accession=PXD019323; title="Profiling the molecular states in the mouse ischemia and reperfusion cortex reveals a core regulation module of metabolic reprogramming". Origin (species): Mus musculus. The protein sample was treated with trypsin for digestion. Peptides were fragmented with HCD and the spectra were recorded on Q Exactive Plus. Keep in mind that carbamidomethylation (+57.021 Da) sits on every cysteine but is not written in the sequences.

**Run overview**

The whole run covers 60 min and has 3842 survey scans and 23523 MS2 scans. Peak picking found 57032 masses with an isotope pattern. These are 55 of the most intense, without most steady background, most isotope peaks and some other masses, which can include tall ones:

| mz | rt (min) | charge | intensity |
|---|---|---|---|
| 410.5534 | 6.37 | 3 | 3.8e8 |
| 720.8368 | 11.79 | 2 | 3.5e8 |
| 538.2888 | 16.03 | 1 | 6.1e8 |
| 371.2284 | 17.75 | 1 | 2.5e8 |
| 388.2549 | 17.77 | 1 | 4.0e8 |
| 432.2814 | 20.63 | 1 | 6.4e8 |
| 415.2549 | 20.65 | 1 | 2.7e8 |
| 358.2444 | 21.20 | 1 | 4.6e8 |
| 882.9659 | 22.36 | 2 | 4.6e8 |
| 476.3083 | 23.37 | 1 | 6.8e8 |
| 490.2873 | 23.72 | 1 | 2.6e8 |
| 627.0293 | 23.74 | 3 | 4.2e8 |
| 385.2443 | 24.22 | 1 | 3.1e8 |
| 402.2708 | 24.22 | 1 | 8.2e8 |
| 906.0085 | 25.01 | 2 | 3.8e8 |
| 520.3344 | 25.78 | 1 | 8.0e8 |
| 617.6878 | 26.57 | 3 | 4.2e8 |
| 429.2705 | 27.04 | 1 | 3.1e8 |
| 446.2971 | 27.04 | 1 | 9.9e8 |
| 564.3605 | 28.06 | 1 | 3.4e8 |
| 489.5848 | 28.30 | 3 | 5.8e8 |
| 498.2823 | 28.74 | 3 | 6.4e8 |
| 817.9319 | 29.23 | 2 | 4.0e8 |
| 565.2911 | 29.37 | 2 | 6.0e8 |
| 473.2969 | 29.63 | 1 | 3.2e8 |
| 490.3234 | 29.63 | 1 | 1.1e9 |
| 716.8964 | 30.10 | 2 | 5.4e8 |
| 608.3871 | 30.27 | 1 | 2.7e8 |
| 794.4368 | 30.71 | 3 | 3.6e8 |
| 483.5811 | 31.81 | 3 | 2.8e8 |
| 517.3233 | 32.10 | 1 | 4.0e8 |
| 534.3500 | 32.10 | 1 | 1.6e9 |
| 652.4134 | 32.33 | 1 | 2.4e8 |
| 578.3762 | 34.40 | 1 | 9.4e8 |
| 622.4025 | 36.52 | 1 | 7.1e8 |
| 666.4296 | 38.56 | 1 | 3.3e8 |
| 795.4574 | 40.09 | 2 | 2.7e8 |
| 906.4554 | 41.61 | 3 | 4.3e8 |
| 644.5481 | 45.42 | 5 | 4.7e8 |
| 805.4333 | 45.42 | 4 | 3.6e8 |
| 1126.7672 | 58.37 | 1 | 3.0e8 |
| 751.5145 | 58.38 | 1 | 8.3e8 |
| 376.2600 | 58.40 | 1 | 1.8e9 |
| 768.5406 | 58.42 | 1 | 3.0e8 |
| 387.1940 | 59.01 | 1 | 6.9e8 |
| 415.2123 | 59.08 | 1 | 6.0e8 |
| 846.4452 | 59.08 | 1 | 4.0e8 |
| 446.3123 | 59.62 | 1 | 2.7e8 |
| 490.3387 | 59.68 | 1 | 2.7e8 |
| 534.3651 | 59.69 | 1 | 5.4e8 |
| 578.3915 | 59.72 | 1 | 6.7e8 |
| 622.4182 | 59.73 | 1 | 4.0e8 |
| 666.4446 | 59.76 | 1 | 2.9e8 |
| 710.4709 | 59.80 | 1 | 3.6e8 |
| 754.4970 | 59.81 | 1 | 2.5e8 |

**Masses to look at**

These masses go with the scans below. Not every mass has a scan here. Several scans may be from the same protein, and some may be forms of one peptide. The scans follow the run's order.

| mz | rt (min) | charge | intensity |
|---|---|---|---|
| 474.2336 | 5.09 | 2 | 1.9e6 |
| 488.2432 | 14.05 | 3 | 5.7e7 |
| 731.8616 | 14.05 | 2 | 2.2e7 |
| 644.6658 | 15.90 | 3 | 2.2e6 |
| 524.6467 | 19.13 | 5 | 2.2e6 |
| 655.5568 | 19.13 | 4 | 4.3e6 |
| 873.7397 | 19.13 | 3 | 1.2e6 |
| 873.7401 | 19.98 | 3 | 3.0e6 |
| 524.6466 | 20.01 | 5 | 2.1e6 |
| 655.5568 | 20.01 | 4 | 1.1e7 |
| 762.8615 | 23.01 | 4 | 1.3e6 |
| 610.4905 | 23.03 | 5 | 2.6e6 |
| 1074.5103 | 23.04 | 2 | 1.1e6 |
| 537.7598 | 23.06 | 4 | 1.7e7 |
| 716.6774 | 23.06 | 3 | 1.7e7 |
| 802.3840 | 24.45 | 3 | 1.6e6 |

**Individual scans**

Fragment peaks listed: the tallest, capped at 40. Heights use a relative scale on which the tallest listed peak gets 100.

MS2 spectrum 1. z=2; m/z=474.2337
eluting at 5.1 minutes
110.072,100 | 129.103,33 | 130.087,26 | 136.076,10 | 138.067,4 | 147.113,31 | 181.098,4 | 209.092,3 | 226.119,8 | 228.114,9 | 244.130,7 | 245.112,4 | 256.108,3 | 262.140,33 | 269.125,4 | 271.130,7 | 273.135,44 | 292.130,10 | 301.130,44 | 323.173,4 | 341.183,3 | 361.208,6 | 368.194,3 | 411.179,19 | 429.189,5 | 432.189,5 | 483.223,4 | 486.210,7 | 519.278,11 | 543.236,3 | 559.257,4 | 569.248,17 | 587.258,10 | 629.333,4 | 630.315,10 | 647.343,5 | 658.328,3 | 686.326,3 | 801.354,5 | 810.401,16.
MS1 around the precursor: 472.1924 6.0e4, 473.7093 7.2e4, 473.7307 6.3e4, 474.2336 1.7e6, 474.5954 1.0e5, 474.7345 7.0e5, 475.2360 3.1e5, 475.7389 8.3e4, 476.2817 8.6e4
Top candidate: HYQGTVDK
Match confidence: 99%
Alternatives: none
Annotated peaks:
* 110.072 = immonium H
* 129.103 = y1-H2O
* 130.087 = y1-NH3
* 136.076 = immonium Y
* 147.113 = y1
* 244.130 = y2-H2O
* 245.112 = y2-NH3
* 262.140 = y2
* 273.135 = a2
* 292.130 = internal YQ
* 301.130 = b2
* 361.208 = y3
* 411.179 = b3-H2O
* 429.189 = b3
* 486.210 = b4
* 519.278 = y5
* 569.248 = b5-H2O
* 587.258 = b5
* 630.315 = y6-NH3
* 647.343 = y6
* 658.328 = a6
* 686.326 = b6
* 801.354 = b7
* 810.401 = y7

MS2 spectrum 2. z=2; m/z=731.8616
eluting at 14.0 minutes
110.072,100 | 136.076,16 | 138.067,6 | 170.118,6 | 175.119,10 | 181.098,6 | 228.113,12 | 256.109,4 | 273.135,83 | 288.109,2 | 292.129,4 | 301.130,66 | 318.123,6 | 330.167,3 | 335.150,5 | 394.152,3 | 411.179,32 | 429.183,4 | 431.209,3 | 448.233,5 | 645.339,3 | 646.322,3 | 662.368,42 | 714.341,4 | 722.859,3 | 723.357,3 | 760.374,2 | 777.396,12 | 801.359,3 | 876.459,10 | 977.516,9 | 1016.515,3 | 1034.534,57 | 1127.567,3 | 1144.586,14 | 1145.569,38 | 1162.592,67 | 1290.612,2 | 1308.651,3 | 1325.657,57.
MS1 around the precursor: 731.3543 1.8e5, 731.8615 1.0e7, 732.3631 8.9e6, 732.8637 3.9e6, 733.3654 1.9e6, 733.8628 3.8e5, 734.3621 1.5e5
Compared with scan 1, the neutral mass is about 515.26 Da heavier. Recurring here: that scan's b2 and b7. Moved by the same mass: scan 1's y1 to 662.368 (y4 here), y2 to 777.396 (y5 here), y3 to 876.459 (y6 here), y5 to 1034.534 (y8 here), y6 to 1162.592 (y9 here).
Top candidate: HYQGTVDK[hydroxyisobutyryl]LCR
Match confidence: 90%
Alternatives: none
Annotated peaks:
* 110.072 = immonium H
* 136.076 = immonium Y
* 175.119 = y1
* 273.135 = a2
* 292.129 = internal YQ
* 301.130 = b2
* 318.123 = y2-NH3
* 330.167 = internal DK[hydroxyisobutyryl]
* 335.150 = y2
* 411.179 = b3-H2O
* 431.209 = y3-NH3
* 448.233 = y3
* 645.339 = y4-NH3
* 662.368 = y4
* 722.859 = prec-H2O^2+
* 723.357 = prec-H2O^2+ isotope
* 760.374 = y5-NH3
* 777.396 = y5
* 801.359 = b7
* 876.459 = y6
* 977.516 = y7
* 1016.515 = y8-H2O
* 1034.534 = y8
* 1144.586 = y9-H2O
* 1145.569 = y9-NH3
* 1162.592 = y9
* 1325.657 = y10

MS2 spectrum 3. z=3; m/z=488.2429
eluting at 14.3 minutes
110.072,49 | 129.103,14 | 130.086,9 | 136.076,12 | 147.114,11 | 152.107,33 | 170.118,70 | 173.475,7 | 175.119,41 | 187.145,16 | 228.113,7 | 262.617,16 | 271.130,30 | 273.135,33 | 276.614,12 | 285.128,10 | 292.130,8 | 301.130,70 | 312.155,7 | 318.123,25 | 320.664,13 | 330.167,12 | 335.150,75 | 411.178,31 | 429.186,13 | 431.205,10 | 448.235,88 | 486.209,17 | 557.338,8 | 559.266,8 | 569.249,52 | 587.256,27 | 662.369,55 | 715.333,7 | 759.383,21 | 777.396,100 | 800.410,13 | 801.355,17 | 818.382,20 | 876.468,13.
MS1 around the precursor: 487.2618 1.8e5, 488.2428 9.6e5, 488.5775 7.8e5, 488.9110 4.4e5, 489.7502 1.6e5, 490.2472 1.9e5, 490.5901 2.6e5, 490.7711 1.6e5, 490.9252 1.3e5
The same neutral mass as scan 2, at another charge and at about the same time. Shared peaks include scan 2's b2, b7, y1, y2, y3, y4, y5 and y6.
Top candidate: HYQGTVDK[hydroxyisobutyryl]LCR
Match confidence: 90%
Alternatives: none
Annotated peaks:
* 110.072 = immonium H
* 136.076 = immonium Y
* 175.119 = y1
* 273.135 = a2
* 285.128 = b5-H2O^2+
* 292.130 = internal YQ
* 301.130 = b2
* 318.123 = y2-NH3
* 330.167 = internal DK[hydroxyisobutyryl]
* 335.150 = y2
* 411.178 = b3-H2O
* 429.186 = b3
* 431.205 = y3-NH3
* 448.235 = y3
* 486.209 = b4
* 559.266 = a5
* 569.249 = b5-H2O
* 587.256 = b5
* 662.369 = y4
* 759.383 = y5-H2O
* 777.396 = y5
* 801.355 = b7
* 876.468 = y6

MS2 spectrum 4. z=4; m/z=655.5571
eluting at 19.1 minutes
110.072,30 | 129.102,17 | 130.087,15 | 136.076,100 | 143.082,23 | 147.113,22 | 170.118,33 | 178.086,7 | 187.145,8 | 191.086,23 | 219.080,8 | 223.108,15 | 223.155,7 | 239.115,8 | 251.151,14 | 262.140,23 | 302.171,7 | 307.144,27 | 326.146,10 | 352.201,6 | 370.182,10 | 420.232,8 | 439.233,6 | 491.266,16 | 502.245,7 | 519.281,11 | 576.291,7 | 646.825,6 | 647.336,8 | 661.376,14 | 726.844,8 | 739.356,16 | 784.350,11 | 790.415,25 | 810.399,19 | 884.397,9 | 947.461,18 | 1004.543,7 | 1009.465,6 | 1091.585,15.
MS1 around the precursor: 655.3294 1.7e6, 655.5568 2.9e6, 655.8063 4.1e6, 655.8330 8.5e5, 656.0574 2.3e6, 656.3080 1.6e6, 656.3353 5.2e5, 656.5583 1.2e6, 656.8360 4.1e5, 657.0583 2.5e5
Compared with scan 1, the neutral mass is about 1671.75 Da heavier. Shared peaks include scan 1's y1, y2, y5, y6 and y7.
Top candidate: YSTHLHLAEDCMK[hydroxyisobutyryl]HYQGTVDK
Match confidence: 90%
Alternatives: none
Annotated peaks:
* 110.072 = immonium H
* 129.102 = y1-H2O
* 130.087 = y1-NH3
* 136.076 = immonium Y
* 147.113 = y1
* 223.108 = a2
* 223.155 = internal HL-CO
* 239.115 = internal TH
* 251.151 = internal HL
* 262.140 = y2
* 326.146 = internal STH
* 352.201 = internal K[hydroxyisobutyryl]H
* 370.182 = b6^2+
* 439.233 = internal STHL
* 502.245 = y5-NH3
* 519.281 = y5
* 646.825 = y10^2+
* 647.336 = y6
* 726.844 = y11^2+
* 739.356 = b6
* 784.350 = y12^2+
* 810.399 = y7
* 884.397 = y14^2+
* 947.461 = y8
* 1009.465 = y16^2+

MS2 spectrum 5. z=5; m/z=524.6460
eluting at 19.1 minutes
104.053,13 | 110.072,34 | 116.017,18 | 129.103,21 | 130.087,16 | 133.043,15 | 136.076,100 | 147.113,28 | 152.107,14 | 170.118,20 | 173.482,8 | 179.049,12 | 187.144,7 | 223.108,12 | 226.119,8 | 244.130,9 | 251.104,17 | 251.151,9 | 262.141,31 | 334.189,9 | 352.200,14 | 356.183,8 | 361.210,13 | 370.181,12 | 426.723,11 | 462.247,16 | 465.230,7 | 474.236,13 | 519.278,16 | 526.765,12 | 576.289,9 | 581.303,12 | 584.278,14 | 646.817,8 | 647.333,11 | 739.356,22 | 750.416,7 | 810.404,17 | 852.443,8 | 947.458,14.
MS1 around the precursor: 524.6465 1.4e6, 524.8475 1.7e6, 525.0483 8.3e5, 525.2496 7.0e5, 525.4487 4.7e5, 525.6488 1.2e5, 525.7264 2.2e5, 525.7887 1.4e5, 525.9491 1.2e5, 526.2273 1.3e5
The same neutral mass as scan 4, at another charge and at about the same time. The peaks in common include that scan's b6^2+, y1, y2, y5, y6, y7, y8 and y10^2+.
Top candidate: YSTHLHLAEDCMK[hydroxyisobutyryl]HYQGTVDK
Match confidence: 90%
Alternatives: none
Annotated peaks:
* 104.053 = immonium M
* 110.072 = immonium H
* 129.103 = y1-H2O
* 130.087 = y1-NH3
* 133.043 = immonium C(cam)
* 136.076 = immonium Y
* 147.113 = y1
* 223.108 = a2
* 244.130 = y2-H2O
* 251.104 = b2
* 251.151 = internal HL
* 262.141 = y2
* 352.200 = internal K[hydroxyisobutyryl]H
* 361.210 = y3
* 370.181 = b6^2+
* 426.723 = b7^2+
* 465.230 = y8-H2O^2+
* 474.236 = y8^2+
* 519.278 = y5
* 526.765 = b9^2+
* 581.303 = y9^2+
* 584.278 = b10^2+
* 646.817 = y10^2+
* 647.333 = y6
* 739.356 = b6
* 810.404 = y7
* 852.443 = b7
* 947.458 = y8

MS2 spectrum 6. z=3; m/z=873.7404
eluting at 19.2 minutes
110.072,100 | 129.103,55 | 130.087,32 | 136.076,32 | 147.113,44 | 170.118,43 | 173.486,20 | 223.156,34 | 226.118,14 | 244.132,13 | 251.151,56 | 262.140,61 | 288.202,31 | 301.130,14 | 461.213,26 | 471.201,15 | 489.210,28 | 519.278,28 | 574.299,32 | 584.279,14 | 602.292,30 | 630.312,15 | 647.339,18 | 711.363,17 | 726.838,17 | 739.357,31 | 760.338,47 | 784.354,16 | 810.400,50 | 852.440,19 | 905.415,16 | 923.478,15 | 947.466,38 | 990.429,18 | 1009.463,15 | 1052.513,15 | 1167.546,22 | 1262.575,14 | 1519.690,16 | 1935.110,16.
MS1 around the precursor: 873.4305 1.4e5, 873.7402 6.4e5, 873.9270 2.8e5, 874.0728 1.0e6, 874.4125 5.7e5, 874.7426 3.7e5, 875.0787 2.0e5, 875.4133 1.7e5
The same neutral mass as scan 4, in a different charge state and at about the same time. Recurring here: scan 4's y2, y5, y6, y7, y8, y11^2+, y12^2+ and y16^2+.
Top candidate: YSTHLHLAEDCMK[hydroxyisobutyryl]HYQGTVDK
Match confidence: 90%
Alternatives: none
Annotated peaks:
* 110.072 = immonium H
* 129.103 = y1-H2O
* 130.087 = y1-NH3
* 136.076 = immonium Y
* 147.113 = y1
* 223.156 = internal HL-CO
* 244.132 = y2-H2O
* 251.151 = internal HL
* 262.140 = y2
* 301.130 = internal HY
* 461.213 = a4
* 471.201 = b4-H2O
* 489.210 = b4
* 519.278 = y5
* 574.299 = a5
* 584.279 = b10^2+
* 602.292 = b5
* 630.312 = y6-NH3
* 647.339 = y6
* 711.363 = a6
* 726.838 = y11^2+
* 739.357 = b6
* 784.354 = y12^2+
* 810.400 = y7
* 852.440 = b7
* 905.415 = b14^2+
* 923.478 = b8
* 947.466 = y8
* 1009.463 = y16^2+
* 1052.513 = b9
* 1167.546 = b10

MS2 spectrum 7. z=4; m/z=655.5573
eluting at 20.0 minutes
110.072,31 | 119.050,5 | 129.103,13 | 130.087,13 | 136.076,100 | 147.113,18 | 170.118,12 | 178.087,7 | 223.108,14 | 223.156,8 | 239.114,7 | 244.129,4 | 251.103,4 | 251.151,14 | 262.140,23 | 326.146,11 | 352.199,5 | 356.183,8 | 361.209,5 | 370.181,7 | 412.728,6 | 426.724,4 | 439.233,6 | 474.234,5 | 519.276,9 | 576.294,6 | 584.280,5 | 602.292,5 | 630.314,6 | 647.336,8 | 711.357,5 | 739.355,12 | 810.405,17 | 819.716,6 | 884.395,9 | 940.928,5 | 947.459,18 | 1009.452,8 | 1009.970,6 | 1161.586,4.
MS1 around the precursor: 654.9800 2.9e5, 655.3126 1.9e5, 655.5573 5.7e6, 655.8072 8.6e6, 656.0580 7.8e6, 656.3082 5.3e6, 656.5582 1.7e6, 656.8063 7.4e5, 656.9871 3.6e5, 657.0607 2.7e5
Same neutral mass as scan 6, in a different charge state. Recurring here: that scan's b10^2+, y1, y2, y5, y6, y7, y8 and y16^2+.
Top candidate: YSTHLHLAEDCMK[hydroxyisobutyryl]HYQGTVDK
Match confidence: 90%
Alternatives: none
Annotated peaks:
* 110.072 = immonium H
* 129.103 = y1-H2O
* 130.087 = y1-NH3
* 136.076 = immonium Y
* 147.113 = y1
* 223.108 = a2
* 223.156 = internal HL-CO
* 239.114 = internal TH
* 244.129 = y2-H2O
* 251.103 = b2
* 251.151 = internal HL
* 262.140 = y2
* 326.146 = internal STH
* 352.199 = internal K[hydroxyisobutyryl]H
* 361.209 = y3
* 370.181 = b6^2+
* 426.724 = b7^2+
* 439.233 = internal STHL
* 474.234 = y8^2+
* 519.276 = y5
* 584.280 = b10^2+
* 602.292 = b5
* 630.314 = y6-NH3
* 647.336 = y6
* 711.357 = a6
* 739.355 = b6
* 810.405 = y7
* 884.395 = y14^2+
* 940.928 = y15^2+
* 947.459 = y8
* 1009.452 = y16^2+
* 1161.586 = y9

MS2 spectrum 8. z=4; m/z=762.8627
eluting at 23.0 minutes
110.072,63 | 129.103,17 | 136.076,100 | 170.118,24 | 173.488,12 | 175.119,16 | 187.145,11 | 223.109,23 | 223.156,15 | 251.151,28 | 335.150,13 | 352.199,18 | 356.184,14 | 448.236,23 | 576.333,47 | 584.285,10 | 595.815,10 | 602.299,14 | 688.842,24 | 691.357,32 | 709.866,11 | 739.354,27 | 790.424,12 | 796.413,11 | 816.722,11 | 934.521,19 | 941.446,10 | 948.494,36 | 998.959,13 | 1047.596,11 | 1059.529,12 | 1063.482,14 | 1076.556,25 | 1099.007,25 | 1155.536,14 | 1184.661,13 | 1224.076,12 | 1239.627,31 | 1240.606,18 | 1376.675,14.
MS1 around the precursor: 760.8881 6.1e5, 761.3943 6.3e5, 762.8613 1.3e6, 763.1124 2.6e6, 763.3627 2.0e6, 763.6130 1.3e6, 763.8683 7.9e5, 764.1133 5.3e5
Compared with scan 7, this peptide measures about 429.22 Da heavier. The peaks in common include that scan's b5, b6 and b10^2+. Moved by the same mass: scan 7's y1 to 576.333 (y4 here), y2 to 691.357 (y5 here), y3 to 790.424 (y6 here), y5 to 948.494 (y8 here), y6 to 1076.556 (y9 here).
Top candidate: YSTHLHLAEDCMK[hydroxyisobutyryl]HYQGTVDKLCR
Match confidence: 90%
Alternatives: none
Annotated peaks:
* 110.072 = immonium H
* 136.076 = immonium Y
* 175.119 = y1
* 223.109 = a2
* 223.156 = internal HL-CO
* 251.151 = internal HL
* 335.150 = y2
* 352.199 = internal K[hydroxyisobutyryl]H
* 448.236 = y3
* 576.333 = y4
* 584.285 = b10^2+
* 602.299 = b5
* 688.842 = y11^2+
* 691.357 = y5
* 739.354 = b6
* 790.424 = y6
* 941.446 = y14^2+
* 948.494 = y8
* 998.959 = y15^2+
* 1059.529 = y9-NH3
* 1063.482 = y16^2+
* 1076.556 = y9
* 1099.007 = y17^2+
* 1155.536 = y18^2+
* 1224.076 = y19^2+
* 1239.627 = y10
* 1376.675 = y11

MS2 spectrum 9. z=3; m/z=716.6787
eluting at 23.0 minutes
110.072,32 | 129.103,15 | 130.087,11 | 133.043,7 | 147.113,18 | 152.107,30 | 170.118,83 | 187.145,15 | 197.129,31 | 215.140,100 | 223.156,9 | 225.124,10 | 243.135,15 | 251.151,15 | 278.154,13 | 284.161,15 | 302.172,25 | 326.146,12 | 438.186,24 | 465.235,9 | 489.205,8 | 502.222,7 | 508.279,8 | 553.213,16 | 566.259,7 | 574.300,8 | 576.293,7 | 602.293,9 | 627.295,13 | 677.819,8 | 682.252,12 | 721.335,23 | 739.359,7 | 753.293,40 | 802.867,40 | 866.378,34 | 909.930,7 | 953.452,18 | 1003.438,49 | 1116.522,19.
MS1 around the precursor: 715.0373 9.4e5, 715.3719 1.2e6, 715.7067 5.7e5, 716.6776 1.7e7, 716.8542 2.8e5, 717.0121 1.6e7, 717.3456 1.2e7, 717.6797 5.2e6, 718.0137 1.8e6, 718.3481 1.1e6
Top candidate: ELSK[hydroxyisobutyryl]YSTHLHLAEDCMK
Match confidence: 90%
Alternatives: none
Annotated peaks:
* 110.072 = immonium H
* 129.103 = y1-H2O
* 130.087 = y1-NH3
* 133.043 = immonium C(cam)
* 147.113 = y1
* 215.140 = a2
* 223.156 = internal HL-CO
* 225.124 = b2-H2O
* 243.135 = b2
* 251.151 = internal HL
* 278.154 = y2
* 302.172 = a3
* 326.146 = internal STH
* 438.186 = y3
* 465.235 = internal SK[hydroxyisobutyryl]Y
* 502.222 = y8^2+
* 553.213 = y4
* 627.295 = y10^2+
* 677.819 = y11^2+
* 682.252 = y5
* 721.335 = y12^2+
* 753.293 = y6
* 802.867 = y13^2+
* 866.378 = y7
* 909.930 = y14^2+
* 953.452 = y15^2+
* 1003.438 = y8
* 1116.522 = y9

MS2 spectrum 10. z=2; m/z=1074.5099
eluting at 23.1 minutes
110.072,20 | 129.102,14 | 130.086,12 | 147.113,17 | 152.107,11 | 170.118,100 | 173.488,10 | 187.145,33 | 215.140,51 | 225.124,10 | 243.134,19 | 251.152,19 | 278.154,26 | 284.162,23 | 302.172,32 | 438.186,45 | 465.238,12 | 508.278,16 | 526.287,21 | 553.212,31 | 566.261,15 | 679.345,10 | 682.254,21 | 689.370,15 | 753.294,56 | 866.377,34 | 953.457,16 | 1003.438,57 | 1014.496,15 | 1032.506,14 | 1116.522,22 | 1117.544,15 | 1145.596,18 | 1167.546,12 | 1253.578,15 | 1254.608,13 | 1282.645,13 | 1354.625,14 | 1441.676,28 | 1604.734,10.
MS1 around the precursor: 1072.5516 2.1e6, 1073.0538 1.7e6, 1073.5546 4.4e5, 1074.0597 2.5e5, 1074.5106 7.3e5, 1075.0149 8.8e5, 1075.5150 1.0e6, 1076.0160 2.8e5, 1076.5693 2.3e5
Same neutral mass as scan 9, at another charge and at about the same time. Shared peaks include that scan's y3, y4, y5, y6, y7, y8, y9 and y15^2+.
Top candidate: ELSK[hydroxyisobutyryl]YSTHLHLAEDCMK
Match confidence: 85%
Alternatives: none
Annotated peaks:
* 110.072 = immonium H
* 129.102 = y1-H2O
* 130.086 = y1-NH3
* 147.113 = y1
* 215.140 = a2
* 225.124 = b2-H2O
* 243.134 = b2
* 251.152 = internal HL
* 278.154 = y2
* 302.172 = a3
* 438.186 = y3
* 465.238 = internal SK[hydroxyisobutyryl]Y
* 526.287 = b4-H2O
* 553.212 = y4
* 682.254 = y5
* 689.370 = b11-H2O^2+
* 753.294 = y6
* 866.377 = y7
* 953.457 = y15^2+
* 1003.438 = y8
* 1014.496 = b8-H2O
* 1032.506 = b8
* 1116.522 = y9
* 1145.596 = b9
* 1253.578 = y10
* 1282.645 = b10
* 1354.625 = y11
* 1441.676 = y12
* 1604.734 = y13

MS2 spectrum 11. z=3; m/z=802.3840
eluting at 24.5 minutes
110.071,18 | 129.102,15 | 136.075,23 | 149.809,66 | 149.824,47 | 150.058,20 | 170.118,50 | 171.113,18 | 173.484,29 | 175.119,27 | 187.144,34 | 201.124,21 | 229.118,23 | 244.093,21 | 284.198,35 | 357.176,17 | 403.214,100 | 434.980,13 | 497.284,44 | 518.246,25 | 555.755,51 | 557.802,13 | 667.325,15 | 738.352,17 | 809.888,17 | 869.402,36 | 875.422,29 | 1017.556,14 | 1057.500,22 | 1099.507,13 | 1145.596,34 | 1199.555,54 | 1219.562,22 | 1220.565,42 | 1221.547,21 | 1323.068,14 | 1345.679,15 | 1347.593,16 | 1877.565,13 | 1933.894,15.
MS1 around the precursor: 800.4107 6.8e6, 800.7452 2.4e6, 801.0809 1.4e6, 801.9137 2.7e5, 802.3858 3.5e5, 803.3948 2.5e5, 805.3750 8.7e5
Top candidate: VEQDLAMGTDAEGEKIK[Lactyl]DPMR
Match confidence: 20%
Alternatives: VEQDLAMGTDAEGEK[Lactyl]IKDPMR (prob. 15%)
The fragments leave the site open.
Annotated peaks, taking the likeliest candidate:
* 175.119 = y1
* 201.124 = a2
* 229.118 = b2
* 357.176 = b3
* 403.214 = y3
* 518.246 = y4
* 809.888 = y14^2+
* 875.422 = y15^2+
* 1145.596 = y9
* 1345.679 = y11

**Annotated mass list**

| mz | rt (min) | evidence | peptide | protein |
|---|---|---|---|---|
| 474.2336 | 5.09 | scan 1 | HYQGTVDK | Stxbp1 |
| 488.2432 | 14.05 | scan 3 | HYQGTVDK[hydroxyisobutyryl]LCR | Stxbp1 |
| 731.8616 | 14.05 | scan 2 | HYQGTVDK[hydroxyisobutyryl]LCR | Stxbp1 |
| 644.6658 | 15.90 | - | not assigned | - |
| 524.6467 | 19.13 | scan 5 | YSTHLHLAEDCMK[hydroxyisobutyryl]HYQGTVDK | Stxbp1 |
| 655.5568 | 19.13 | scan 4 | YSTHLHLAEDCMK[hydroxyisobutyryl]HYQGTVDK | Stxbp1 |
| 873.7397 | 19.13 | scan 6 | YSTHLHLAEDCMK[hydroxyisobutyryl]HYQGTVDK | Stxbp1 |
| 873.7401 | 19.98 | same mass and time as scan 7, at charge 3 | YSTHLHLAEDCMK[hydroxyisobutyryl]HYQGTVDK | Stxbp1 |
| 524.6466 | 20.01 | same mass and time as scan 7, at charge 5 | YSTHLHLAEDCMK[hydroxyisobutyryl]HYQGTVDK | Stxbp1 |
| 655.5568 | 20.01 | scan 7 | YSTHLHLAEDCMK[hydroxyisobutyryl]HYQGTVDK | Stxbp1 |
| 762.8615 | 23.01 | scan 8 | YSTHLHLAEDCMK[hydroxyisobutyryl]HYQGTVDKLCR | Stxbp1 |
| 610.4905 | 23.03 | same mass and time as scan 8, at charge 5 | YSTHLHLAEDCMK[hydroxyisobutyryl]HYQGTVDKLCR | Stxbp1 |
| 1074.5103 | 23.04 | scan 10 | ELSK[hydroxyisobutyryl]YSTHLHLAEDCMK | Stxbp1 |
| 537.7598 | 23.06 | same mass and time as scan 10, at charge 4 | ELSK[hydroxyisobutyryl]YSTHLHLAEDCMK | Stxbp1 |
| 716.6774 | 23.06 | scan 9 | ELSK[hydroxyisobutyryl]YSTHLHLAEDCMK | Stxbp1 |
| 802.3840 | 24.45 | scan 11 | VEQDLAMGTDAEGEKIK[Lactyl]DPMR (only a guess) | Stxbp1, if the peptide is right |

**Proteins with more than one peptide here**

- Scans 1, 2, 3, 4, 5, 6, 7, 8, 9 and 10: 5 peptides of Syntaxin-binding protein 1 (Stxbp1, O08599). These scans cover residues 340-367 of its 594 residues. Scan 11 may belong here too.